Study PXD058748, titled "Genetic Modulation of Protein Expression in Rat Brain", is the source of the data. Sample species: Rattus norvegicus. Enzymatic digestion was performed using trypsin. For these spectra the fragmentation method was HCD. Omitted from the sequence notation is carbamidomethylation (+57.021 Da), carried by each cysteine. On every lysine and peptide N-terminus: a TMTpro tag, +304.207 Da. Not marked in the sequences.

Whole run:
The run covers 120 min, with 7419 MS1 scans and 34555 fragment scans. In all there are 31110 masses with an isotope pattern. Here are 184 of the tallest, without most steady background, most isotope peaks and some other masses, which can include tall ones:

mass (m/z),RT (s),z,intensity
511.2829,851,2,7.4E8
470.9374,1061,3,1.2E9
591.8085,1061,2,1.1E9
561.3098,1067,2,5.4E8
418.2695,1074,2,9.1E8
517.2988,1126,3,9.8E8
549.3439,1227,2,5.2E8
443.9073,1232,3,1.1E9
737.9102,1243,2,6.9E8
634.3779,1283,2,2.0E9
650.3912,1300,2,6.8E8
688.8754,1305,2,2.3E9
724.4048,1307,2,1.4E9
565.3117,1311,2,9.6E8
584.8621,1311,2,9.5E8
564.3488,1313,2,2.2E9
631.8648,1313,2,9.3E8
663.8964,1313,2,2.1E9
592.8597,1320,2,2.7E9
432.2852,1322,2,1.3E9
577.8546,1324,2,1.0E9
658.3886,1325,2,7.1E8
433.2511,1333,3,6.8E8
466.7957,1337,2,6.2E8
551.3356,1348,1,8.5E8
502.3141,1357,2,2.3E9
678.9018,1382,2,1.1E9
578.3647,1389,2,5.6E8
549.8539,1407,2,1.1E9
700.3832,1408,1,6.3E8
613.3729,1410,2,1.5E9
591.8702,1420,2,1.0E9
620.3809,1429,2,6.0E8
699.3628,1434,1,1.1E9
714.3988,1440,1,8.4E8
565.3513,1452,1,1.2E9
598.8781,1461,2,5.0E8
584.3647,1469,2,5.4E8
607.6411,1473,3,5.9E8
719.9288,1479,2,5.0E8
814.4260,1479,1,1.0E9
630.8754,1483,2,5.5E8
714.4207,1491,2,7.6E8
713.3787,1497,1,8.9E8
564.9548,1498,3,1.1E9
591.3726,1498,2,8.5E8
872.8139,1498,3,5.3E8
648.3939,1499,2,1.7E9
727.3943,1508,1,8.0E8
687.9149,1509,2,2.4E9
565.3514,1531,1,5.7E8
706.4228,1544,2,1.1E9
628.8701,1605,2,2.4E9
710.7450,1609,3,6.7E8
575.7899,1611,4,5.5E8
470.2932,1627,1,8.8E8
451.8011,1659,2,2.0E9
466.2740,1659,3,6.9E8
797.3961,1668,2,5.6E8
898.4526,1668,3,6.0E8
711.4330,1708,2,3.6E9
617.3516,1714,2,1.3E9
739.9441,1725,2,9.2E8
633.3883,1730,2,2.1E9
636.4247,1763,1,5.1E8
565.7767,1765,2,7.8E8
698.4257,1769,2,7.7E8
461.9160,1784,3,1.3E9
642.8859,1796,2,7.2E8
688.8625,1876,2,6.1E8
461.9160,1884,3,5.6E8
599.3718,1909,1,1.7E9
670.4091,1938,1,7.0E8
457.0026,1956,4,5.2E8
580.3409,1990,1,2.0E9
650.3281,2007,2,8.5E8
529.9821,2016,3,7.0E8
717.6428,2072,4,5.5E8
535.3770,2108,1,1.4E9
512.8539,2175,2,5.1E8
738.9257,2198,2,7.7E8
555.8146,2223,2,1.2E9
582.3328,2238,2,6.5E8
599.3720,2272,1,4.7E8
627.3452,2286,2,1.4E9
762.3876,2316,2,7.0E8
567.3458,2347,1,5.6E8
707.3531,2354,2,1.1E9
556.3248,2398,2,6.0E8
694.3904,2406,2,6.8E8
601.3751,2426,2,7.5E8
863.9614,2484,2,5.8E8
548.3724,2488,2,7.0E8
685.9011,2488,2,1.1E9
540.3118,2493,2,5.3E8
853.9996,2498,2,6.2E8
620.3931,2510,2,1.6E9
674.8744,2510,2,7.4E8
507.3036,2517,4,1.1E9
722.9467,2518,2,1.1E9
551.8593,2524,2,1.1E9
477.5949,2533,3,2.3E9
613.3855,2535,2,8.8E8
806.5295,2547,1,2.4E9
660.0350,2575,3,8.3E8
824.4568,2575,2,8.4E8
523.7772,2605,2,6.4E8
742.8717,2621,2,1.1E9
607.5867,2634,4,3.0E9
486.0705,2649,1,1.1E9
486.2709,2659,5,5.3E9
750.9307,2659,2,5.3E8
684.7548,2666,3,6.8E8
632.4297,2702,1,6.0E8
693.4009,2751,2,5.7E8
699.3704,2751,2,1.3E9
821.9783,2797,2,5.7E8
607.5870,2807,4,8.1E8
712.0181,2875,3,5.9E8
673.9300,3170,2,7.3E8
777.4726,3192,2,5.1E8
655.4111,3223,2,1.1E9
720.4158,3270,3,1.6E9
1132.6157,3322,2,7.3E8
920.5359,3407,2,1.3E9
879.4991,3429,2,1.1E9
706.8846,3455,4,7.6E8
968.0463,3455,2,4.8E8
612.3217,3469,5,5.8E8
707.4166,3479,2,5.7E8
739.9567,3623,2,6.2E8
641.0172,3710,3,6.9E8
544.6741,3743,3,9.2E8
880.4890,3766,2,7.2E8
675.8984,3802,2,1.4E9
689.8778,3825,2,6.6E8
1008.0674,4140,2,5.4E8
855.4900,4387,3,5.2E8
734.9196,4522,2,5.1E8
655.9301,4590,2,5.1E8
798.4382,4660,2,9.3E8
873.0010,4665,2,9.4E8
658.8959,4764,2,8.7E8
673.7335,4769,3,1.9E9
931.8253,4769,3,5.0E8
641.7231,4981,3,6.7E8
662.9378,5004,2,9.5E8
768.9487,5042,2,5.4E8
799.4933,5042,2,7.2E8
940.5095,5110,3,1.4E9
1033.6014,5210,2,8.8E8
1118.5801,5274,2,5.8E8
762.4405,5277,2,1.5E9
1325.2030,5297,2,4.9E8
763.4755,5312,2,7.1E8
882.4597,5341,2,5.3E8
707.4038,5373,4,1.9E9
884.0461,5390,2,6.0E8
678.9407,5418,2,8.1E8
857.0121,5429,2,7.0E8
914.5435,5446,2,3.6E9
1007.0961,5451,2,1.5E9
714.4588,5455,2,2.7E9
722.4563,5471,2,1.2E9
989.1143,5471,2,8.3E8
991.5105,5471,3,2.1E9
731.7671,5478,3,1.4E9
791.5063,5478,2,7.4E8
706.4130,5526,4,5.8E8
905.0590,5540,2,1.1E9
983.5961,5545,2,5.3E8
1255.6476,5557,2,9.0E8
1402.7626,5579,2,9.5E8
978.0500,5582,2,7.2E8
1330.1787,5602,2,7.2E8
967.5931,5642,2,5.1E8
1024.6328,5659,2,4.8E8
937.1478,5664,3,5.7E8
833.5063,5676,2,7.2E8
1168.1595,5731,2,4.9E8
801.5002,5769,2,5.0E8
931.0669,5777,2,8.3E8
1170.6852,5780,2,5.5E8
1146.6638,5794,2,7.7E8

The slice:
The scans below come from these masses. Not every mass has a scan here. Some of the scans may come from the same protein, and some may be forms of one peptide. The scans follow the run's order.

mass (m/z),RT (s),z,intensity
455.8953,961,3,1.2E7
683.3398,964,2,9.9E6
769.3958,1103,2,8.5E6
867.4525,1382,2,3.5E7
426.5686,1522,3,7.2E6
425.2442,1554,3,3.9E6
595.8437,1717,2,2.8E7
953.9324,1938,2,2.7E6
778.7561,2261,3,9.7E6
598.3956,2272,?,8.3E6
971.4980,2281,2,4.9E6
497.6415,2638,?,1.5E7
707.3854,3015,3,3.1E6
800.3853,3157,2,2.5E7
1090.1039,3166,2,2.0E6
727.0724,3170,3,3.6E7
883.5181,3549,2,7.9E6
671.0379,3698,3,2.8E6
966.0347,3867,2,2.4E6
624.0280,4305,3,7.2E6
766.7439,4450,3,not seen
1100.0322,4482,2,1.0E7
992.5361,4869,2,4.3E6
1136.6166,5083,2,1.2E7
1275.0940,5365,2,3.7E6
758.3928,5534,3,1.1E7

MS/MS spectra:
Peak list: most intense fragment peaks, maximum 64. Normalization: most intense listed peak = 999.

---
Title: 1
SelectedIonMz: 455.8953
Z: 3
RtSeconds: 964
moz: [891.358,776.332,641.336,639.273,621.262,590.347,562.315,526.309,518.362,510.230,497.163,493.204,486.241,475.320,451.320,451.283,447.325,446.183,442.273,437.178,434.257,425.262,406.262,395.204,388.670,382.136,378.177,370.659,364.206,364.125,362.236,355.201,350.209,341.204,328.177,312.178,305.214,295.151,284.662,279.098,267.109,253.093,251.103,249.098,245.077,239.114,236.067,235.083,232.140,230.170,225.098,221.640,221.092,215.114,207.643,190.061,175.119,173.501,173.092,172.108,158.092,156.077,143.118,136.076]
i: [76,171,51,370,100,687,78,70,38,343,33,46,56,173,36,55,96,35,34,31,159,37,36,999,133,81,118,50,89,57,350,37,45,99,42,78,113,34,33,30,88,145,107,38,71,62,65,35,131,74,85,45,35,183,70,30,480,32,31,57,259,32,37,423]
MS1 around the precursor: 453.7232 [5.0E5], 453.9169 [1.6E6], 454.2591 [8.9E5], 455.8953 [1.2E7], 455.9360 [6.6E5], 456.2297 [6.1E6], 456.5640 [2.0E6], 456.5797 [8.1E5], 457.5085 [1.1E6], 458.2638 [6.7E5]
Assigned peaks: y_1 = 175.12, y_2 = 232.14, y_3 = 395.20, y_4 = 510.23, y_5 = 639.27, y_6 = 776.33, y_6^2 = 388.67, y_7 = 891.36, y_7^2 = 446.18, b_1 = 362.24, b_2 = 475.32, b_3 = 590.35, b_4^2 = 364.21, b_6^2 = 486.24, y_1-17 = 158.09, y_2-17 = 215.11, y_3-17 = 378.18, y_4-17 = 493.20, y_5-18 = 621.26, y_7-18^2 = 437.18, b_4-18^2 = 355.20, a_2 = 447.33, YG internal = 221.09, DH-28 internal = 225.10, HE-28 internal = 239.11, ED internal = 245.08, HE-18 internal = 249.10, DY-28 internal = 251.10, DH internal = 253.09, HE internal = 267.11, DY internal = 279.10, DHE-18 internal = 364.13, DHE internal = 382.14, DHED internal = 497.16, imm Y = 136.08, cleaved tag = 305.21
Proposed peptides:
#1 GLDHEDYGR (confident, 99%)
Source protein: Tight junction protein 2 (Tjp2, A0ABK0LFN1)

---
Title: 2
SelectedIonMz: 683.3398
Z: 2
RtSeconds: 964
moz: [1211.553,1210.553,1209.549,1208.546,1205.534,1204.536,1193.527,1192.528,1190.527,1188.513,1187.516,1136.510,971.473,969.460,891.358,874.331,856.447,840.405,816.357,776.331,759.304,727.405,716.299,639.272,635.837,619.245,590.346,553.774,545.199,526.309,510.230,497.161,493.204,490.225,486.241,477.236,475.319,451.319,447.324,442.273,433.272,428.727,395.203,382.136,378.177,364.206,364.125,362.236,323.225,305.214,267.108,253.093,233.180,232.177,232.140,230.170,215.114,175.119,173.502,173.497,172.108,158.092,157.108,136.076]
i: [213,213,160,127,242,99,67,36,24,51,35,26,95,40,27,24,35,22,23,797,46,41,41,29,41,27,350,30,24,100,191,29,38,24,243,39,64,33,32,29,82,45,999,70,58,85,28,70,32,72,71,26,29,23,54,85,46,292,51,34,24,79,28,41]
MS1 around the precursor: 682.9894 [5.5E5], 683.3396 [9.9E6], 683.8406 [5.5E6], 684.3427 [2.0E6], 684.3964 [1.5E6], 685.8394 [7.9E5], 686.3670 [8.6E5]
The same neutral mass as scan 1, at another charge and at about the same time. The peaks in common include scan 1's b_6^2, y_1, y_2, y_3, y_4, y_5, y_6 and y_7.
Assigned peaks: y_1 = 175.12, y_2 = 232.14, y_3 = 395.20, y_4 = 510.23, y_5 = 639.27, y_6 = 776.33, y_7 = 891.36, b_1 = 362.24, b_2 = 475.32, b_3 = 590.35, b_4 = 727.41, b_4^2 = 364.21, b_5 = 856.45, b_5^2 = 428.73, b_6 = 971.47, b_6^2 = 486.24, y_1-18 = 157.11, y_1-17 = 158.09, y_2-17 = 215.11, y_3-17 = 378.18, y_4-17 = 493.20, y_6-17 = 759.30, y_7-17 = 874.33, b_6-18^2 = 477.24, a_2 = 447.32, DH internal = 253.09, HE internal = 267.11, DHE-18 internal = 364.13, DHE internal = 382.14, DHED internal = 497.16, HEDY internal = 545.20, imm Y = 136.08, cleaved tag = 305.21
Proposed peptides:
#1 GLDHEDYGR (confident, 99%)
Source protein: Tight junction protein 2 (Tjp2, A0ABK0LFN1)

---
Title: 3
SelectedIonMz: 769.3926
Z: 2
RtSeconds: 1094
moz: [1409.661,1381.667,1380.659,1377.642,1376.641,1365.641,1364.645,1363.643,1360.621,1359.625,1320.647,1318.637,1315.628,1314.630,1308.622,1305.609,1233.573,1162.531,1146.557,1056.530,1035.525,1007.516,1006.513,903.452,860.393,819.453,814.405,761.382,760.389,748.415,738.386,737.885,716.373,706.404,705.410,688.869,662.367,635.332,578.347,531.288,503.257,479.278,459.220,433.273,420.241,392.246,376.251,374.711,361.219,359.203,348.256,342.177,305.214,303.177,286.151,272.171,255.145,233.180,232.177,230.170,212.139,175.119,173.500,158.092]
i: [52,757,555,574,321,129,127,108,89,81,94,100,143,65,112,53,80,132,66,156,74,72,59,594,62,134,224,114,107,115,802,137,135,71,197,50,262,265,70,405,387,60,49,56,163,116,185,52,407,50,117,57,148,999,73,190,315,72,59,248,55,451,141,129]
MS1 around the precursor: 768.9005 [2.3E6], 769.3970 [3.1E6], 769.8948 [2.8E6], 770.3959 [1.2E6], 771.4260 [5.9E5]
Assigned peaks: y_1 = 175.12, y_2 = 272.17, y_3 = 359.20, y_5 = 503.26, y_9 = 903.45, y_12 = 1162.53, b_1 = 376.25, b_2 = 433.27, b_4 = 635.33, b_5 = 748.42, b_6 = 819.45, b_8 = 1035.53, y_1-17 = 158.09, y_2-17 = 255.15, y_3-17 = 342.18, a_1 = 348.26, parent-18^2 = 760.39, cleaved tag = 305.21
Proposed peptides:
#1 AGSDLASEGSSPR (confident, 99%)
Source protein: Transmembrane protein 229A (Tmem229a, A0ABK0LBW2)

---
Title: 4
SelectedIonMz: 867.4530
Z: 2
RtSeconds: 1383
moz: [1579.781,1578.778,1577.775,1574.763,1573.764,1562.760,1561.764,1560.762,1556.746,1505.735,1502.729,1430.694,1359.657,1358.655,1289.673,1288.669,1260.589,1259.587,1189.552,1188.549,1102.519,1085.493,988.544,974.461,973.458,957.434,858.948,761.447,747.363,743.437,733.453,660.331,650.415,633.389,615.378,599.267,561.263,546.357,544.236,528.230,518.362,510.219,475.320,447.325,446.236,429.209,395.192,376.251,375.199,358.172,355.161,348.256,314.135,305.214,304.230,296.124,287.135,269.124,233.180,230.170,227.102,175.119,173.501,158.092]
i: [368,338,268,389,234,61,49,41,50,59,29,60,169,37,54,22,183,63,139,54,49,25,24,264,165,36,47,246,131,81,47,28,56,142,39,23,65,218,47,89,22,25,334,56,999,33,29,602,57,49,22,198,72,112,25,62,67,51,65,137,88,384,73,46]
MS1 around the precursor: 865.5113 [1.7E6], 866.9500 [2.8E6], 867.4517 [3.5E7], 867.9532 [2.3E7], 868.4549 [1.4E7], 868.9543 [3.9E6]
Assigned peaks: y_1 = 175.12, y_3 = 375.20, y_4 = 446.24, y_5 = 561.26, y_6 = 660.33, y_7 = 747.36, y_9 = 973.46, y_11 = 1188.55, y_12 = 1259.59, y_13 = 1358.66, b_1 = 376.25, b_2 = 475.32, b_3 = 546.36, b_4 = 633.39, b_5 = 761.45, b_10 = 1288.67, y_1-17 = 158.09, y_2-17 = 287.14, y_3-17 = 358.17, y_4-17 = 429.21, y_5-17 = 544.24, b_4-18 = 615.38, b_5-18 = 743.44, a_1 = 348.26, a_2 = 447.33, a_3 = 518.36, a_5 = 733.45, PE internal = 227.10, PES-18 internal = 296.12, PES internal = 314.14, QPE internal = 355.16, PESVD internal = 528.23, PESVDA internal = 599.27, cleaved tag = 305.21
Proposed peptides:
#1 AVASQPESVDAAER (confident, 99%)
Source protein: 4'-phosphopantetheine phosphatase (Pank4, Q923S8)

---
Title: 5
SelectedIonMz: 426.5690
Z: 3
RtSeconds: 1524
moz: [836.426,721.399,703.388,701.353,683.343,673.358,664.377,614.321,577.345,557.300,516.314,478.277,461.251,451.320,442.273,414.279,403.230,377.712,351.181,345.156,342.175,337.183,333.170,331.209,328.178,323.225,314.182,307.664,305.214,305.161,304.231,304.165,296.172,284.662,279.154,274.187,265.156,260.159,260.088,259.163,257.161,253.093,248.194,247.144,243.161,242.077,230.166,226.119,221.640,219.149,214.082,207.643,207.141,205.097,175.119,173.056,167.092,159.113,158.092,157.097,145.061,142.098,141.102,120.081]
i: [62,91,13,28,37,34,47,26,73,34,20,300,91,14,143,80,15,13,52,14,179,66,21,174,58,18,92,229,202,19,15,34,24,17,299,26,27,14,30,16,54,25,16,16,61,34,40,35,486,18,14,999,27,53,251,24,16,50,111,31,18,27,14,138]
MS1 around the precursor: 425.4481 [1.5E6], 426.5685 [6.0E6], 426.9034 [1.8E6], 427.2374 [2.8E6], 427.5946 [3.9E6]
Assigned peaks: y_1 = 175.12, y_2 = 274.19, y_3 = 331.21, y_4 = 478.28, y_5 = 577.35, y_6 = 664.38, y_7 = 721.40, y_8 = 836.43, b_1 = 442.27, b_1^2 = 221.64, b_2 = 557.30, b_2^2 = 279.15, b_3 = 614.32, b_3^2 = 307.66, b_4 = 701.35, b_4^2 = 351.18, y_1-17 = 158.09, y_2-17 = 257.16, y_3-17 = 314.18, y_4-17 = 461.25, y_7-18 = 703.39, b_4-18 = 683.34, b_4-18^2 = 342.18, a_1 = 414.28, a_4 = 673.36, GS internal = 145.06, GV internal = 157.10, DG internal = 173.06, FG internal = 205.10, VF-28 internal = 219.15, DGS-18 internal = 242.08, VF internal = 247.14, DGS internal = 260.09, VFG internal = 304.17, imm F = 120.08, cleaved tag = 305.21
Proposed peptides:
#1 HDGSVFGVR (confident, 99%)
Source protein: Similar to CLIP-170-related protein (Predicted) (Clip3, A6J9W1)

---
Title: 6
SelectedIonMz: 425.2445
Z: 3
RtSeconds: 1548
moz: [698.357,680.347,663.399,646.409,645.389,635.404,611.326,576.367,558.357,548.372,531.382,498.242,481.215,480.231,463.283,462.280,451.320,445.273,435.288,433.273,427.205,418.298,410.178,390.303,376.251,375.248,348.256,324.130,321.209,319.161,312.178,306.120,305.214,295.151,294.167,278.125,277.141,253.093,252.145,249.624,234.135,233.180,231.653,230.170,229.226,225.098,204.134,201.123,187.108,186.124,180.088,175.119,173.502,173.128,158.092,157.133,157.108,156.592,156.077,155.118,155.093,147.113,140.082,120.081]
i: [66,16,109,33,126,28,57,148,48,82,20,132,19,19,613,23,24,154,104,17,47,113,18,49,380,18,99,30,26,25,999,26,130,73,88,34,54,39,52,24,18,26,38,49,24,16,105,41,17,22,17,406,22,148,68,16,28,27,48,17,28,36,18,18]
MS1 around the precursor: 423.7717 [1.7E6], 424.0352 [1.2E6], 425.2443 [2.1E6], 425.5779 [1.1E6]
Assigned peaks: y_1 = 175.12, y_2 = 312.18, y_2^2 = 156.59, y_3 = 427.21, y_4 = 498.24, y_4^2 = 249.62, y_5 = 611.33, y_6 = 698.36, b_1 = 376.25, b_2 = 463.28, b_3 = 576.37, b_4 = 663.40, y_1-18 = 157.11, y_1-17 = 158.09, y_2-18 = 294.17, y_2-17 = 295.15, y_3-17 = 410.18, y_4-18 = 480.23, y_4-17 = 481.22, y_6-18 = 680.35, b_2-18 = 445.27, b_3-18 = 558.36, b_4-18 = 645.39, a_1 = 348.26, a_2 = 435.29, a_3 = 548.37, a_4 = 635.40, SL-28 internal = 173.13, SL internal = 201.12, DH-28 internal = 225.10, DH internal = 253.09, ADH internal = 324.13, cleaved tag = 305.21
Proposed peptides:
#1 ASLSLADHR (confident, 99%)
Source protein: Nck-associated protein 1 (Nckap1, P55161)

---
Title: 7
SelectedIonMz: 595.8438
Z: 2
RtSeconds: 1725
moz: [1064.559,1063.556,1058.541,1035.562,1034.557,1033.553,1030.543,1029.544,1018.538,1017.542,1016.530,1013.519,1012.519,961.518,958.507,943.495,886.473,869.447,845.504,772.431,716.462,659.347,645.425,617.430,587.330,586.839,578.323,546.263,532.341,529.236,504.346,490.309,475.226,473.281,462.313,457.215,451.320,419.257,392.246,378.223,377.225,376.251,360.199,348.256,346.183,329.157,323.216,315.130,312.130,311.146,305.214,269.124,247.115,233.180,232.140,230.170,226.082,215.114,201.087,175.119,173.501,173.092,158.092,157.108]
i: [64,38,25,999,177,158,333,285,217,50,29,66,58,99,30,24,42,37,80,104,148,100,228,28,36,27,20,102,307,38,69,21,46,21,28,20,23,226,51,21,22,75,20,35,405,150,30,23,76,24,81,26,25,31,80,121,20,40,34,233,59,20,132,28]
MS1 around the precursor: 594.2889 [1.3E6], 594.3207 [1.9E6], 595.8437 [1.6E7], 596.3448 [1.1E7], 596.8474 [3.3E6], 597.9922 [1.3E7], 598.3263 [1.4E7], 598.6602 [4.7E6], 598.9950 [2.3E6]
Assigned peaks: y_1 = 175.12, y_2 = 232.14, y_3 = 346.18, y_4 = 475.23, y_5 = 546.26, y_6 = 659.35, y_7 = 772.43, b_1 = 419.26, b_2 = 532.34, b_3 = 645.43, b_4 = 716.46, b_5 = 845.50, y_1-18 = 157.11, y_1-17 = 158.09, y_2-17 = 215.11, y_3-17 = 329.16, y_4-18 = 457.22, y_5-17 = 529.24, a_2 = 504.35, a_3 = 617.43, parent-18^2 = 586.84, parent-17^2 = 587.33, AE-28 internal = 173.09, AE internal = 201.09, AEN internal = 315.13, cleaved tag = 305.21
Proposed peptides:
#1 NLLAENGR (confident, 99%)
Source protein: ATP synthase peripheral stalk subunit OSCP, mitochondrial (Atp5po, Q06647)

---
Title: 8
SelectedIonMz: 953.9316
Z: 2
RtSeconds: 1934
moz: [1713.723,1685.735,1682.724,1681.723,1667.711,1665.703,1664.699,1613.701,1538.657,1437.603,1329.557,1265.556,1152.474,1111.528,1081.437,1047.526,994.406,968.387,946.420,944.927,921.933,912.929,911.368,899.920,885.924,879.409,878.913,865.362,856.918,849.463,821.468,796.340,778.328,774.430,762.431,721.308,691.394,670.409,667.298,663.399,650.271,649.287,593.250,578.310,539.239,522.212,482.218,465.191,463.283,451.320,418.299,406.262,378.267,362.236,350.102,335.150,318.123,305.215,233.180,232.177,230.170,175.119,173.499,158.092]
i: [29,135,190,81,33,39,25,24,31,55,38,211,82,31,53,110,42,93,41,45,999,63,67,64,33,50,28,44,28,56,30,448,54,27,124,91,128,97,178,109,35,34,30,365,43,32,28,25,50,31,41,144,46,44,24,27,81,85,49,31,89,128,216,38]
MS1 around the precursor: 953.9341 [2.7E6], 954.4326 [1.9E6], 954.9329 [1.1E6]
Assigned peaks: y_1 = 175.12, y_2 = 335.15, y_3 = 482.22, y_4 = 539.24, y_5 = 667.30, y_6 = 796.34, y_7 = 911.37, y_11 = 1329.56, b_1 = 406.26, b_2 = 463.28, b_3 = 578.31, b_4 = 691.39, b_5 = 762.43, b_6 = 849.46, b_8 = 1111.53, y_1-17 = 158.09, y_2-17 = 318.12, y_3-17 = 465.19, y_4-17 = 522.21, y_5-17 = 650.27, y_6-18 = 778.33, y_8-64 = 994.41, y_9-64 = 1081.44, y_10-64 = 1152.47, y_11-64 = 1265.56, y_13-64 = 1437.60, b_8-64 = 1047.53, a_1 = 378.27, a_4 = 663.40, a_6 = 821.47, parent-64^2 = 921.93, parent-18^2 = 944.93, SM[Oxidation]D internal = 350.10, cleaved tag = 305.22
Proposed peptides:
#1 TGDIASM[Oxidation]DEQGFCR (confident, 99%)
Source protein: Medium-chain acyl-CoA ligase ACSF2, mitochondrial (Acsf2, Q499N5)

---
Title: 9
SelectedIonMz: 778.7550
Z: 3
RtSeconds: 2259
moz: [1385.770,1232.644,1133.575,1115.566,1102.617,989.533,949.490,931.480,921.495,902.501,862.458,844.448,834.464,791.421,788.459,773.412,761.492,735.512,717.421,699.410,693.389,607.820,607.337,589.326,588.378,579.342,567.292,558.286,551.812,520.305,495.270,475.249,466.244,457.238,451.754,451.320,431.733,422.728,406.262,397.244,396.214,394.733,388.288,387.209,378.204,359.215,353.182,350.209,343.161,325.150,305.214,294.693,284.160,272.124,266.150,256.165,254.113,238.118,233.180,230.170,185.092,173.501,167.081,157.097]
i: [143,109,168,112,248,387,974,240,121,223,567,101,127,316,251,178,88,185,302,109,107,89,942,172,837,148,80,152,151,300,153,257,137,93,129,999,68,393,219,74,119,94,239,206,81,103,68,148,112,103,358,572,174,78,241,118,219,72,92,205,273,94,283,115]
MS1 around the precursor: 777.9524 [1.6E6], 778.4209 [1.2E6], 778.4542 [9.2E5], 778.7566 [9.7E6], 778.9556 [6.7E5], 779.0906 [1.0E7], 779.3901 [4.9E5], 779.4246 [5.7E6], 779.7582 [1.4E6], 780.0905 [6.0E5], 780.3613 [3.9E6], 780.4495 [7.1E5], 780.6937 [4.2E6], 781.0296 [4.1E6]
Assigned peaks: y_1 = 451.32, y_2 = 588.38, y_2^2 = 294.69, y_3 = 717.42, y_3^2 = 359.22, y_4 = 788.46, y_4^2 = 394.73, y_5 = 902.50, y_5^2 = 451.75, y_6 = 989.53, y_6^2 = 495.27, y_7 = 1102.62, y_7^2 = 551.81, y_10 = 1385.77, y_10^2 = 693.39, b_1 = 406.26, b_2 = 520.31, b_3 = 607.34, b_5 = 791.42, b_6 = 862.46, b_7 = 949.49, b_9 = 1133.58, b_10 = 1232.64, y_3-18 = 699.41, y_3-18^2 = 350.21, b_3-18 = 589.33, b_5-18 = 773.41, b_6-18 = 844.45, b_7-18 = 931.48, b_9-18 = 1115.57, a_3 = 579.34, a_6 = 834.46, a_7 = 921.50, SP-28 internal = 157.10, SP-18 internal = 167.08, SP internal = 185.09, SPS-18 internal = 254.11, PSV-18 internal = 266.15, SPS internal = 272.12, PSV internal = 284.16, SPSA internal = 343.16, PSVL internal = 397.24, cleaved tag = 305.21
Proposed peptides:
#1 TNSPSASPSVLSNAEHK (confident, 99%)
Source protein: Ataxin 2 (Atxn2, A0A8I5ZRB2)

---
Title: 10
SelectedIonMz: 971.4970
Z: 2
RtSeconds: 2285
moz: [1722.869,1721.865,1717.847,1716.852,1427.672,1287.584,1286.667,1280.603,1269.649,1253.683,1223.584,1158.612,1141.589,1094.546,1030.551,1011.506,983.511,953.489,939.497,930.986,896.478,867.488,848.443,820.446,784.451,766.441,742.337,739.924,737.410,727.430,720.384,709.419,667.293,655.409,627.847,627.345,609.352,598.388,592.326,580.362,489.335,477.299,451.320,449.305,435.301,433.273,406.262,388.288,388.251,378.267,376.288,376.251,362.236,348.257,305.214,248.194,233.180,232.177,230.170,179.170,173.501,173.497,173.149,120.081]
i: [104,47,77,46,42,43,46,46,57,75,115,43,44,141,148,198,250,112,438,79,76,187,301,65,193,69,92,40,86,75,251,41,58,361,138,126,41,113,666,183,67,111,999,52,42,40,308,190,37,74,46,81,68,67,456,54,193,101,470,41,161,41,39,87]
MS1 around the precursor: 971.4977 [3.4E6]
Assigned peaks: y_1 = 451.32, y_2 = 598.39, y_3 = 655.41, y_4 = 784.45, y_6 = 1094.55, b_1 = 406.26, b_2 = 477.30, b_3 = 592.33, b_4 = 720.38, b_5 = 848.44, b_6 = 1011.51, b_8 = 1287.58, y_4-18 = 766.44, y_5-64 = 867.49, y_6-64 = 1030.55, y_7-64 = 1158.61, y_8-64 = 1286.67, b_8-64 = 1223.58, b_9-64 = 1280.60, b_10-64 = 1427.67, a_1 = 378.27, a_2 = 449.31, a_5 = 820.45, a_6 = 983.51, parent-64^2 = 939.50, imm F = 120.08, cleaved tag = 305.21
Proposed peptides:
#1 TADQQYM[Oxidation]EGFK (confident, 99%)
Source protein: Hsp90 co-chaperone Cdc37 (Cdc37, Q63692)

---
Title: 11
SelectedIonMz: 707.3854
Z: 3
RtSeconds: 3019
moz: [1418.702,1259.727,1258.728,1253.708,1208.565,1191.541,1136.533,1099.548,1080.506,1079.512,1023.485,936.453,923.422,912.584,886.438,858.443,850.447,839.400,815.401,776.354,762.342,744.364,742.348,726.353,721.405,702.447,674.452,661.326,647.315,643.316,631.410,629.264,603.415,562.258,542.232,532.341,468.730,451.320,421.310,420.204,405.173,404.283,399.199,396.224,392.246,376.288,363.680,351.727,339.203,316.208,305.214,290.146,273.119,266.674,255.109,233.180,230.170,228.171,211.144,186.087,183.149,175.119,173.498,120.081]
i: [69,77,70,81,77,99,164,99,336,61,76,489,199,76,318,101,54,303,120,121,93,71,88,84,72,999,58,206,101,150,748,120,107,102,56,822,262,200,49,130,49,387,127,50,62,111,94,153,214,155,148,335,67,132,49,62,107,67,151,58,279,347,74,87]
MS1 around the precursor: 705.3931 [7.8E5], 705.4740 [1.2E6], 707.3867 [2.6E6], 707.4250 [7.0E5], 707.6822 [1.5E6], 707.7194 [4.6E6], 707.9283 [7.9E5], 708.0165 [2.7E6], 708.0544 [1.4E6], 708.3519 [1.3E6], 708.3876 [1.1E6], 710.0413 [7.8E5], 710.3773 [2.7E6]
Assigned peaks: y_1 = 175.12, y_2 = 290.15, y_3 = 405.17, y_4 = 542.23, y_5 = 629.26, y_6 = 742.35, y_7 = 839.40, y_7^2 = 420.20, y_8 = 936.45, y_8^2 = 468.73, y_9 = 1023.49, y_10 = 1080.51, y_11 = 1208.57, y_12^2 = 661.33, y_13 = 1418.70, b_1 = 404.28, b_2 = 532.34, b_3 = 631.41, b_4 = 702.45, b_6 = 912.58, y_2-17 = 273.12, y_11-17 = 1191.54, a_1 = 376.29, a_3 = 603.42, a_4 = 674.45, PL-28 internal = 183.15, QG internal = 186.09, PL internal = 211.14, PLQ internal = 339.20, QVAP internal = 396.22, PPLSHD internal = 647.32, cleaved tag = 305.21
Proposed peptides:
#1 VQVAPLQGSPPLSHDDR (confident, 99%)
Source protein: Tight junction protein 2 (Tjp2, A0ABK0LFN1)

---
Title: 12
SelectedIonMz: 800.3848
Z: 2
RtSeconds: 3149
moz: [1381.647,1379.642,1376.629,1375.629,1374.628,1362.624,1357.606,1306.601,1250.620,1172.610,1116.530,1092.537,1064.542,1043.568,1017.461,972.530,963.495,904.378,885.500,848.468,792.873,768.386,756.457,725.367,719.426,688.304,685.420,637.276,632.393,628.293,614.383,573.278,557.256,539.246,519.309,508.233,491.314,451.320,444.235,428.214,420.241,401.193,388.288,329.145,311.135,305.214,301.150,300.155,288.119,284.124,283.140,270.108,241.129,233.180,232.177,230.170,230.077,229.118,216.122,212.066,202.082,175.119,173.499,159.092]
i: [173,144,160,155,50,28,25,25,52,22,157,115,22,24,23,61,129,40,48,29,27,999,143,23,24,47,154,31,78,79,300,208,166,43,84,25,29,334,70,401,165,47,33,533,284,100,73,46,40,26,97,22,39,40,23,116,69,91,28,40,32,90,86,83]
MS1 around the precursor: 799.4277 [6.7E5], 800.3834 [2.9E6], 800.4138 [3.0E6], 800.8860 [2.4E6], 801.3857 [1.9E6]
Assigned peaks: y_1 = 175.12, y_3 = 508.23, y_4 = 637.28, b_1 = 420.24, b_2 = 519.31, b_3 = 632.39, b_4 = 719.43, b_5 = 848.47, b_6 = 963.50, b_7 = 1092.54, y_3-64 = 444.24, y_4-64 = 573.28, y_5-64 = 688.30, y_7-64 = 904.38, y_8-64 = 1017.46, y_9-64 = 1116.53, b_3-18 = 614.38, a_2 = 491.31, a_7 = 1064.54, parent-64^2 = 768.39, imm W = 159.09, cleaved tag = 305.21
Proposed peptides:
#1 DVLSEDEWM[Oxidation]R (confident, 99%)
Source protein: Secretogranin-2 (Scg2, P10362)

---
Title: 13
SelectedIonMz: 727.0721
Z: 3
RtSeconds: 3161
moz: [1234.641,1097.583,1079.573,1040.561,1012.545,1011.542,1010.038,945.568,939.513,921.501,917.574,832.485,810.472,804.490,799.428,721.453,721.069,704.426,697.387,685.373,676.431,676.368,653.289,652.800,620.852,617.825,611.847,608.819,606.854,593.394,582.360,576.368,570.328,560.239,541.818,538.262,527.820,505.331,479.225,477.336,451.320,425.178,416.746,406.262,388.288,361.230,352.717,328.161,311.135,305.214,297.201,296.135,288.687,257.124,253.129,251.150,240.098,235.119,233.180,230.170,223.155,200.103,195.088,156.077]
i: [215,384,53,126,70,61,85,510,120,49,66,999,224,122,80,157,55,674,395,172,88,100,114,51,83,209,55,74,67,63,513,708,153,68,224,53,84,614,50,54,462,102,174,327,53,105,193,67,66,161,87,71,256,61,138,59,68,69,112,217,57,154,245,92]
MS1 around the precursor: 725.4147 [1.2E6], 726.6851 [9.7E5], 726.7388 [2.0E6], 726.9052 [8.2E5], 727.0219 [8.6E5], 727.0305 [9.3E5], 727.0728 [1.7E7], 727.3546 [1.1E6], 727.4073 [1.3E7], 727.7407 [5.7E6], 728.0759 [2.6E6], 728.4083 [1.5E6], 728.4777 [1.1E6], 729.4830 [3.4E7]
Assigned peaks: y_1 = 451.32, y_2 = 582.36, y_3 = 697.39, y_4 = 810.47, y_5 = 939.51, y_6 = 1040.56, y_7 = 1097.58, y_8 = 1234.64, y_8^2 = 617.83, b_1 = 406.26, b_2 = 505.33, b_3 = 576.37, b_4 = 704.43, b_5 = 832.49, b_6 = 945.57, b_7^2 = 541.82, b_8^2 = 570.33, b_9^2 = 620.85, b_10^2 = 685.37, b_12^2 = 799.43, y_5-18 = 921.50, y_7-18 = 1079.57, y_8-18^2 = 608.82, b_9-18^2 = 611.85, b_10-18^2 = 676.37, a_2 = 477.34, a_4 = 676.43, a_5 = 804.49, a_6 = 917.57, parent-18^3 = 721.07, HG internal = 195.09, AQ internal = 200.10, IH-28 internal = 223.16, IH internal = 251.15, QQ internal = 257.12, HGT internal = 296.14, AQQ internal = 328.16, HGTE internal = 425.18, cleaved tag = 305.21
Proposed peptides:
#1 TVAQQIHGTEIDMK (confident, 99%)
Source protein: Guanylate cyclase soluble subunit beta-1 (Gucy1b1, P20595)

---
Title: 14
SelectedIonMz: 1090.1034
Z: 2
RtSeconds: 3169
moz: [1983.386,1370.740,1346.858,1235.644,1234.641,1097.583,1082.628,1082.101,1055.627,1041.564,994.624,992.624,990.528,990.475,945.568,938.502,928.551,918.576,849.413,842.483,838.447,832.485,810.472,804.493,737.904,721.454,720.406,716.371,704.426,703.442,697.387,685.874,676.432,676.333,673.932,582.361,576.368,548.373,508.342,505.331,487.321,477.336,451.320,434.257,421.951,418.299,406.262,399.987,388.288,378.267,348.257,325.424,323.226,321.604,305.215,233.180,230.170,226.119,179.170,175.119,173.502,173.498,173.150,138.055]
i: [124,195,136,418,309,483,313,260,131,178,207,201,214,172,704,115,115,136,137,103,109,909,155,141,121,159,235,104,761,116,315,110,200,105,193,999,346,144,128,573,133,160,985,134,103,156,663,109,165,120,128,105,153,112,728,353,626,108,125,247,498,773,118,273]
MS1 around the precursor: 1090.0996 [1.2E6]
The same neutral mass as scan 13, at another charge and at about the same time. The peaks in common include scan 13's b_5, b_6, y_1, y_2, y_3, y_4, y_7 and y_8.
Assigned peaks: y_1 = 451.32, y_2 = 582.36, y_3 = 697.39, y_4 = 810.47, y_7 = 1097.58, y_8 = 1234.64, b_1 = 406.26, b_2 = 505.33, b_3 = 576.37, b_4 = 704.43, b_5 = 832.49, b_6 = 945.57, b_7 = 1082.63, b_2-18 = 487.32, b_6-17 = 928.55, a_1 = 378.27, a_2 = 477.34, a_3 = 548.37, a_4 = 676.43, a_5 = 804.49, cleaved tag = 305.22, y_8 isotope = 1235.64
Proposed peptides:
#1 TVAQQIHGTEIDMK (confident, 99%)
Source protein: Guanylate cyclase soluble subunit beta-1 (Gucy1b1, P20595)

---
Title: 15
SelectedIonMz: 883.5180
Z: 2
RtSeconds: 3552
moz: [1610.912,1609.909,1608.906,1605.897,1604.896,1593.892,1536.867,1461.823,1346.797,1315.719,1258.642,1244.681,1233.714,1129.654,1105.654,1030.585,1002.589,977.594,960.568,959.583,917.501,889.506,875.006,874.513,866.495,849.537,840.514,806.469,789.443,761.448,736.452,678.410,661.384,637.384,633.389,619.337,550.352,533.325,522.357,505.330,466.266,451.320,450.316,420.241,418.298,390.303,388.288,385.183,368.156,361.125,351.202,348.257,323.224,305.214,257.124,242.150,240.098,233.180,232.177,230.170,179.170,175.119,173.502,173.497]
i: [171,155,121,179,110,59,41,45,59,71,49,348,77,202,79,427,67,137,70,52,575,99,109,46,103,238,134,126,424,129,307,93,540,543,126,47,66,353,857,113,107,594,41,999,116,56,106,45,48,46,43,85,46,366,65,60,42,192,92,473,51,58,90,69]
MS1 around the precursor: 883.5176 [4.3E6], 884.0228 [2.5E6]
Assigned peaks: y_1 = 451.32, y_2 = 522.36, y_3 = 637.38, y_4 = 736.45, y_5 = 849.54, y_6 = 977.59, y_7 = 1105.65, y_8 = 1233.71, y_9 = 1346.80, b_1 = 420.24, b_2 = 533.33, b_3 = 661.38, b_4 = 789.44, b_5 = 917.50, b_6 = 1030.59, b_7 = 1129.65, b_8 = 1244.68, b_9 = 1315.72, y_6-18 = 959.58, y_6-17 = 960.57, a_2 = 505.33, a_3 = 633.39, a_4 = 761.45, a_5 = 889.51, a_6 = 1002.59, parent-18^2 = 874.51, parent-17^2 = 875.01, LQ internal = 242.15, QQ internal = 257.12, QQQ internal = 385.18, cleaved tag = 305.21
Proposed peptides:
#1 DLQQQLVDAK (confident, 99%)
Source protein: Taxilin alpha (Txlna, B2GV14)

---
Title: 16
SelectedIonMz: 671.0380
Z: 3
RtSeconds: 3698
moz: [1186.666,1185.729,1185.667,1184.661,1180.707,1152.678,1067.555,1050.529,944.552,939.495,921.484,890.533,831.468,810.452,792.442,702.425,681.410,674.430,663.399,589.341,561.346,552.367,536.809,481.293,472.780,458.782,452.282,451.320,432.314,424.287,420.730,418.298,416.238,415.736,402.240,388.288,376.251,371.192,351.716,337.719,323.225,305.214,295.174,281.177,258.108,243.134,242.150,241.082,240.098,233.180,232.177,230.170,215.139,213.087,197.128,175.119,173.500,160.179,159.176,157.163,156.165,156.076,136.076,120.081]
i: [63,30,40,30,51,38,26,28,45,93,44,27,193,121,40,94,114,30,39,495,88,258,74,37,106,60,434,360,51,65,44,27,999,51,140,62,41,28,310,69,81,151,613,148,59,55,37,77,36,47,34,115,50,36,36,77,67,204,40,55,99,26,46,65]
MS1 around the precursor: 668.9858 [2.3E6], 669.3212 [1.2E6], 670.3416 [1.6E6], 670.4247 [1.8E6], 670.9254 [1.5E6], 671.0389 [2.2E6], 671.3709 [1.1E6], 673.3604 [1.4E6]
Assigned peaks: y_1 = 451.32, y_2 = 552.37, y_3 = 681.41, y_4 = 810.45, y_5 = 939.50, y_6 = 1067.56, b_1 = 452.28, b_2 = 589.34, b_2^2 = 295.17, b_3 = 702.43, b_3^2 = 351.72, b_4 = 831.47, b_4^2 = 416.24, b_5 = 944.55, b_5^2 = 472.78, b_6^2 = 536.81, y_3-18 = 663.40, y_4-18 = 792.44, y_5-18 = 921.48, y_6-17 = 1050.53, a_1 = 424.29, a_2 = 561.35, a_3 = 674.43, LE-28 internal = 215.14, QE-18 internal = 240.10, IQ internal = 242.15, LE internal = 243.13, QE internal = 258.11, EIQ internal = 371.19, imm F = 120.08, cleaved tag = 305.21
Proposed peptides:
#1 FHLEIQEEETK (confident, 99%)
Source protein: Vasoactive intestinal polypeptide receptor 2 (Vipr2, P35000)

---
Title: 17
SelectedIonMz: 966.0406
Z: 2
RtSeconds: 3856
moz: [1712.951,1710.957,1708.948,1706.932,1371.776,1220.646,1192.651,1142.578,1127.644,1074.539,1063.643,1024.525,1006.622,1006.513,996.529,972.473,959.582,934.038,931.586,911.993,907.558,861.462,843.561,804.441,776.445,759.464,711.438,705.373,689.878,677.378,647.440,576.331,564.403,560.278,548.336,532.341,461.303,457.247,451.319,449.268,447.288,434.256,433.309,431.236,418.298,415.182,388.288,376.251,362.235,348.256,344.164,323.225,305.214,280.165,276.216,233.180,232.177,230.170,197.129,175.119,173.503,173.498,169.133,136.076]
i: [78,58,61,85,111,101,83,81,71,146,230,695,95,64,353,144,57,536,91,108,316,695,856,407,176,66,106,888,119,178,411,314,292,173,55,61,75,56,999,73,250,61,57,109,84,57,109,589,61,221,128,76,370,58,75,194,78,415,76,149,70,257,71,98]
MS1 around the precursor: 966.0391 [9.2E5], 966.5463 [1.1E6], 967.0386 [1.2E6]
Assigned peaks: y_1 = 451.32, y_2 = 564.40, y_3 = 711.44, y_5 = 907.56, y_7 = 1127.64, b_1 = 376.25, b_2 = 447.29, b_3 = 576.33, b_4 = 705.37, b_5 = 804.44, b_6 = 861.46, b_7 = 1024.53, b_9 = 1220.65, y_1-18 = 433.31, y_3-64 = 647.44, y_5-64 = 843.56, y_6-64 = 1006.62, y_7-64 = 1063.64, b_7-18 = 1006.51, a_1 = 348.26, a_3 = 548.34, a_4 = 677.38, a_5 = 776.45, a_7 = 996.53, a_9 = 1192.65, parent-64^2 = 934.04, PV-28 internal = 169.13, PV internal = 197.13, PVM[Oxidation] internal = 344.16, EEVG internal = 415.18, PVM[Oxidation]I internal = 457.25, imm Y = 136.08, cleaved tag = 305.21
Proposed peptides:
#1 AAEEVGYPVM[Oxidation]IK (confident, 99%)
Source protein: Acetyl-CoA carboxylase 1 (Acaca, P11497)

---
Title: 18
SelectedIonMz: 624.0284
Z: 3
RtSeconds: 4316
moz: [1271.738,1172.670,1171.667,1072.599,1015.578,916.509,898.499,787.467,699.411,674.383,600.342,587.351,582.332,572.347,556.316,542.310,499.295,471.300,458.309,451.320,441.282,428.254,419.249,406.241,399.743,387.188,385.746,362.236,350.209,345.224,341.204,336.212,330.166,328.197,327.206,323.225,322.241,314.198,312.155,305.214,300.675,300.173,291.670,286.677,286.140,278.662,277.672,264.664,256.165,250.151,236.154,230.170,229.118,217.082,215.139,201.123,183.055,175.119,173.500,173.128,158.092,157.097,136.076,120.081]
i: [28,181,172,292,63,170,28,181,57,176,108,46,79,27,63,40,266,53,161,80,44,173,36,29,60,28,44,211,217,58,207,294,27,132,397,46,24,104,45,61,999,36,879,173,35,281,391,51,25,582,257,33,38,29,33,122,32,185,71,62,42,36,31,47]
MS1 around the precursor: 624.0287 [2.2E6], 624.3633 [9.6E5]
Assigned peaks: y_1 = 175.12, y_3 = 345.22, y_4 = 458.31, y_5 = 587.35, y_6 = 674.38, y_7 = 787.47, y_8 = 916.51, y_9 = 1015.58, y_10 = 1072.60, y_11 = 1171.67, b_1 = 362.24, b_2 = 499.30, b_2^2 = 250.15, b_3 = 600.34, b_3^2 = 300.68, b_4 = 699.41, b_4^2 = 350.21, b_5^2 = 399.74, b_6^2 = 428.25, b_8^2 = 542.31, y_1-17 = 158.09, y_3-17 = 328.20, y_4-17 = 441.28, y_8-18 = 898.50, b_3-18 = 582.33, b_3-18^2 = 291.67, b_4-18^2 = 341.20, b_6-18^2 = 419.25, a_2 = 471.30, a_3 = 572.35, VG internal = 157.10, TV-28 internal = 173.13, TV internal = 201.12, SE internal = 217.08, VE internal = 229.12, VVG internal = 256.17, GVE internal = 286.14, EIS-18 internal = 312.16, EIS internal = 330.17, SEIG internal = 387.19, cleaved tag = 305.21, y_11 isotope = 1172.67
Proposed peptides:
#1 GHTVVGVEISEIGIR (confident, 99%)
Source protein: Thiopurine S-methyltransferase (Tpmt, Q9Z0T0)

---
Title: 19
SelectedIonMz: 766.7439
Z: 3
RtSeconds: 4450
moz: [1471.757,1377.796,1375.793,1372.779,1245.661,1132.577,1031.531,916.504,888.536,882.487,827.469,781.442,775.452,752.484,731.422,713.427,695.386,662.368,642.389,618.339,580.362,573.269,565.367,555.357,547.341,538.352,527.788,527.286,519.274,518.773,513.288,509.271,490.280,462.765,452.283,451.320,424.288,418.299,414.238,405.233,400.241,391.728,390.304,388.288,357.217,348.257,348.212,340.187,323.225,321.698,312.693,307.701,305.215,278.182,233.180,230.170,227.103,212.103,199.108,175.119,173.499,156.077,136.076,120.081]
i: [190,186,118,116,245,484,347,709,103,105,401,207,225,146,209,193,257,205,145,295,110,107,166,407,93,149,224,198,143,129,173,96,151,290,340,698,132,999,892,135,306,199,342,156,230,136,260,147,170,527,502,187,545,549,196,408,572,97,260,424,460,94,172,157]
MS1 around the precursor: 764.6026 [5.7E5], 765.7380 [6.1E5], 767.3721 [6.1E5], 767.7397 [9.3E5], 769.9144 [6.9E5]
Assigned peaks: y_1 = 175.12, y_4 = 490.28, y_5 = 618.34, y_6 = 731.42, y_8 = 916.50, y_9 = 1031.53, y_10 = 1132.58, y_11 = 1245.66, y_13 = 1471.76, b_1 = 418.30, b_2 = 555.36, b_2^2 = 278.18, b_3 = 642.39, b_3^2 = 321.70, b_4 = 713.43, b_4^2 = 357.22, b_5 = 827.47, b_5^2 = 414.24, b_6^2 = 462.77, b_7^2 = 527.29, b_3-18^2 = 312.69, b_4-18^2 = 348.21, b_5-18^2 = 405.23, b_7-17^2 = 518.77, a_1 = 390.30, PE-28 internal = 199.11, NP internal = 212.10, PE internal = 227.10, PEL internal = 340.19, cleaved tag = 305.22, b_7-17^2 isotope = 519.27, b_7^2 isotope = 527.79
Proposed peptides:
#1 IHSANPELTDGQIQAMLR (confident, 99%)
Source protein: Acetyl-CoA carboxylase 1 (Acaca, P11497)

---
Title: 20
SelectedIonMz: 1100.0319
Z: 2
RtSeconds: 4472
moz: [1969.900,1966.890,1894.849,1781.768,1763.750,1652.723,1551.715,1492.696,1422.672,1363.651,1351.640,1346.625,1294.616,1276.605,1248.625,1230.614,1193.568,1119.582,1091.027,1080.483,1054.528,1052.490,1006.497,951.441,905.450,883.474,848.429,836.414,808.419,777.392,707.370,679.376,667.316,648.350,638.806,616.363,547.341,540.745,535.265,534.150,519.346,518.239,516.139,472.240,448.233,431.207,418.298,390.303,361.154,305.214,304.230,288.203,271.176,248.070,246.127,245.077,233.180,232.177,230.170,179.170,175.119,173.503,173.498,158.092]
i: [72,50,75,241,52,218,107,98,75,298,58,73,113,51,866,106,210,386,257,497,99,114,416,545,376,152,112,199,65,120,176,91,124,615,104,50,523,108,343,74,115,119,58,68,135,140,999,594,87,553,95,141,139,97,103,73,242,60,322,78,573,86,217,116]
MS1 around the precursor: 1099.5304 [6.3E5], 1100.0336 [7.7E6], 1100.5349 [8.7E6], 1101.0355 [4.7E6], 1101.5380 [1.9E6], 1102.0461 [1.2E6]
Assigned peaks: y_1 = 175.12, y_2 = 288.20, y_3 = 448.23, y_4 = 535.27, y_5 = 648.35, y_6 = 777.39, y_7 = 848.43, y_8 = 905.45, y_9 = 1006.50, y_10 = 1119.58, y_11 = 1248.63, y_12 = 1363.65, y_13 = 1492.70, y_14 = 1652.72, y_15 = 1781.77, b_1 = 418.30, b_2 = 547.34, b_3 = 707.37, b_4 = 836.41, b_5 = 951.44, b_6 = 1080.48, b_7 = 1193.57, b_8 = 1294.62, b_9 = 1351.64, b_10 = 1422.67, b_11 = 1551.72, y_1-17 = 158.09, y_2-17 = 271.18, y_3-17 = 431.21, y_4-17 = 518.24, y_11-18 = 1230.61, y_12-17 = 1346.63, y_15-18 = 1763.75, b_8-18 = 1276.61, a_1 = 390.30, a_2 = 519.35, a_3 = 679.38, a_4 = 808.42, a_6 = 1052.49, parent-18^2 = 1091.03, ED internal = 245.08, SC internal = 248.07, ISC internal = 361.15, ECED internal = 534.15, cleaved tag = 305.21
Proposed peptides:
#1 LECEDELTGAEISCLR (confident, 99%)
Source protein: Guanylate cyclase soluble subunit beta-1 (Gucy1b1, P20595)

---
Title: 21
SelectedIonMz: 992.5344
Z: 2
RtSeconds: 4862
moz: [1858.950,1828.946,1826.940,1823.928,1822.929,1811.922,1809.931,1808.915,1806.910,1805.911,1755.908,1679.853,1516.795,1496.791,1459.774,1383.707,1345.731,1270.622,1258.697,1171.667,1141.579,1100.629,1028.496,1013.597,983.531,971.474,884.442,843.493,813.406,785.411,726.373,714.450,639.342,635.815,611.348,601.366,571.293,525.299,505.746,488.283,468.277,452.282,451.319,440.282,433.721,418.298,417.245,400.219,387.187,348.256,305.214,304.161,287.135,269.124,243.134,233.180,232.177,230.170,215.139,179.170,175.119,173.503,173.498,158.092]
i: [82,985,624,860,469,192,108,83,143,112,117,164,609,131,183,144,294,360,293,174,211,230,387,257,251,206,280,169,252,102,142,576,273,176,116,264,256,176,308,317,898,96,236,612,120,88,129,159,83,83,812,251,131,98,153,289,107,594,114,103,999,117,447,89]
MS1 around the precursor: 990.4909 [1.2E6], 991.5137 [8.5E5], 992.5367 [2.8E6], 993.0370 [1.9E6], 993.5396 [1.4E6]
Assigned peaks: y_1 = 175.12, y_2 = 304.16, y_3 = 417.25, y_4 = 488.28, y_5 = 601.37, y_6 = 714.45, y_7 = 843.49, y_9 = 1013.60, y_10 = 1100.63, y_11 = 1171.67, y_12 = 1258.70, y_13 = 1345.73, y_14 = 1459.77, y_15 = 1516.80, b_1 = 468.28, b_2 = 525.30, b_3 = 639.34, b_4 = 726.37, b_5 = 813.41, b_6 = 884.44, b_7 = 971.47, b_8 = 1028.50, b_9 = 1141.58, b_10 = 1270.62, b_11 = 1383.71, b_12 = 1496.79, y_1-17 = 158.09, y_2-17 = 287.14, y_3-17 = 400.22, a_1 = 440.28, a_3 = 611.35, a_5 = 785.41, parent-18^2 = 983.53, IE-28 internal = 215.14, IE internal = 243.13, SGIE internal = 387.19, cleaved tag = 305.21
Proposed peptides:
#1 YGNSSASGIEILAIER (confident, 99%)
Source protein: TBC1 domain family member 23 (Tbc1d23, D4AAH9)

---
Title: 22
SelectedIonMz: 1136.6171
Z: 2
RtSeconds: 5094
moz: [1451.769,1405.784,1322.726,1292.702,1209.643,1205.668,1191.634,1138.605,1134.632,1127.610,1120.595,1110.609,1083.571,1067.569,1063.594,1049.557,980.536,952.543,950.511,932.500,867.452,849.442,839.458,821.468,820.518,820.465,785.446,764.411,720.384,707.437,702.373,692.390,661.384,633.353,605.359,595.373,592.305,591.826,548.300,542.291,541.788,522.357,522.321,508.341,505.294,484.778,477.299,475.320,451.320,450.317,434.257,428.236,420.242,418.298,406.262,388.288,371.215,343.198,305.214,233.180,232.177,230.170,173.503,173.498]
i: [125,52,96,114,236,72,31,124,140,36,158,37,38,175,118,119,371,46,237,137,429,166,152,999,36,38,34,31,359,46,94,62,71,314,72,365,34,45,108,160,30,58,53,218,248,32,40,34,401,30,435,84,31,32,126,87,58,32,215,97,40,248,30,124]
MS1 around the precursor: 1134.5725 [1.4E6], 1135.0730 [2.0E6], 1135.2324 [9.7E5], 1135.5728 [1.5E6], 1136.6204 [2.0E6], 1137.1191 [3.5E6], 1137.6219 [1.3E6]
Assigned peaks: y_1 = 451.32, y_2 = 508.34, y_3 = 595.37, y_5 = 821.47, y_6 = 950.51, y_7 = 1063.59, y_8 = 1134.63, y_9 = 1205.67, y_10 = 1292.70, y_11 = 1405.78, b_1 = 434.26, b_2 = 505.29, b_3 = 633.35, b_4 = 720.38, b_5 = 867.45, b_6 = 980.54, b_7 = 1067.57, b_8 = 1138.61, b_9 = 1209.64, b_10 = 1322.73, b_11 = 1451.77, y_6-18 = 932.50, b_4-18 = 702.37, b_5-18 = 849.44, b_7-18 = 1049.56, b_8-18 = 1120.60, b_9-18 = 1191.63, a_1 = 406.26, a_2 = 477.30, a_3 = 605.36, a_4 = 692.39, a_5 = 839.46, a_6 = 952.54, a_8 = 1110.61, parent-18^2 = 1127.61, ISAA internal = 343.20, cleaved tag = 305.21
Proposed peptides:
#1 EAQSFISAAIEPESGK (confident, 99%)
Source protein: Splicing regulatory glutamine/lysine-rich protein 1 (Srek1, Q9JKL7)

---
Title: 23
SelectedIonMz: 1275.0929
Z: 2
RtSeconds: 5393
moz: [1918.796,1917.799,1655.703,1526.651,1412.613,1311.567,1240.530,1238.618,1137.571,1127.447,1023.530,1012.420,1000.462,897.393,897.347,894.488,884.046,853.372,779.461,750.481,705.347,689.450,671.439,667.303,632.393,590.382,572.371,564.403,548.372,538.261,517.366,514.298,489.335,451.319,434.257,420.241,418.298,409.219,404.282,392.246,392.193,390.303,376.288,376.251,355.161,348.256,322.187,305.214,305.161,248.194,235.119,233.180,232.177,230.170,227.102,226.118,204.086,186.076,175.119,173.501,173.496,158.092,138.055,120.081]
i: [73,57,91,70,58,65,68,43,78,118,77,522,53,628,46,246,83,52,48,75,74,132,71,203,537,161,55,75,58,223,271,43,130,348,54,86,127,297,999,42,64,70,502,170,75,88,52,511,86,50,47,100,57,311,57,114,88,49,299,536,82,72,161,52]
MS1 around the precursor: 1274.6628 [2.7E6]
Assigned peaks: y_1 = 175.12, y_2 = 322.19, y_3 = 409.22, y_4 = 538.26, y_5 = 667.30, y_7 = 897.39, y_8 = 1012.42, y_9 = 1127.45, y_10 = 1240.53, y_11 = 1311.57, y_12 = 1412.61, y_13 = 1526.65, y_14 = 1655.70, y_16 = 1917.80, b_1 = 404.28, b_2 = 517.37, b_3 = 632.39, b_4 = 779.46, b_5 = 894.49, b_6 = 1023.53, b_7 = 1137.57, b_8 = 1238.62, y_1-17 = 158.09, y_2-17 = 305.16, y_3-17 = 392.19, a_1 = 376.29, imm F = 120.08, cleaved tag = 305.21, y_16 isotope = 1918.80
Proposed peptides:
#1 VIDFDENTALDDTEEESFR (confident, 99%)
Source protein: Reticulocalbin-2 (Rcn2, Q62703)

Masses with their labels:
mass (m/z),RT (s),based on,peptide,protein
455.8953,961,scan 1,GLDHEDYGR,Tjp2
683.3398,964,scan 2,GLDHEDYGR,Tjp2
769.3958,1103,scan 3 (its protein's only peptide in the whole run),AGSDLASEGSSPR,Tmem229a (rests on one peptide)
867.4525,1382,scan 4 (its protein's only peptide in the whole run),AVASQPESVDAAER,Pank4 (rests on one peptide)
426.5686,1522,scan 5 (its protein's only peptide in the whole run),HDGSVFGVR,Clip3 (rests on one peptide)
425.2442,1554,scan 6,ASLSLADHR,Nckap1
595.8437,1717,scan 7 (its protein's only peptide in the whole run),NLLAENGR,Atp5po (rests on one peptide)
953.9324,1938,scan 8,TGDIASM[Oxidation]DEQGFCR,Acsf2
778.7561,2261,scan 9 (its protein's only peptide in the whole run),TNSPSASPSVLSNAEHK,Atxn2 (rests on one peptide)
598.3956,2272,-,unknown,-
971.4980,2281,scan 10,TADQQYM[Oxidation]EGFK,Cdc37
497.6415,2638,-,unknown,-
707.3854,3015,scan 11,VQVAPLQGSPPLSHDDR,Tjp2
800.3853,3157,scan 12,DVLSEDEWM[Oxidation]R,Scg2
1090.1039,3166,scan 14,TVAQQIHGTEIDMK,Gucy1b1
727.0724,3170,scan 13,TVAQQIHGTEIDMK,Gucy1b1
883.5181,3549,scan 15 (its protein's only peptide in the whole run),DLQQQLVDAK,Txlna (rests on one peptide)
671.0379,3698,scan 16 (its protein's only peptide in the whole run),FHLEIQEEETK,Vipr2 (rests on one peptide)
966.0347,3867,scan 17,AAEEVGYPVM[Oxidation]IK,Acaca
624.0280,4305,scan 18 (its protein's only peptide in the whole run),GHTVVGVEISEIGIR,Tpmt (rests on one peptide)
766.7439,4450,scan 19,IHSANPELTDGQIQAMLR,Acaca
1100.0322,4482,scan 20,LECEDELTGAEISCLR,Gucy1b1
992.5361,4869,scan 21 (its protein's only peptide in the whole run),YGNSSASGIEILAIER,Tbc1d23 (rests on one peptide)
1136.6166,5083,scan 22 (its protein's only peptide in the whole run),EAQSFISAAIEPESGK,Srek1 (rests on one peptide)
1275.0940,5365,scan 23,VIDFDENTALDDTEEESFR,Rcn2
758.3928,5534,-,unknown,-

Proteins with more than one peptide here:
- Scans 1, 2 and 11: 2 peptides of Tight junction protein 2 (Tjp2, A0ABK0LFN1). These scans cover residues 167-183 and 245-253 of its 1234 residues.
- Scans 13, 14 and 20: 2 peptides of Guanylate cyclase soluble subunit beta-1 (Gucy1b1, P20595). These scans cover residues 152-165 and 290-305 of its 619 residues.
- Scans 17 and 19: 2 peptides of Acetyl-CoA carboxylase 1 (Acaca, P11497). These scans cover residues 299-310 and 2231-2248 of its 2345 residues.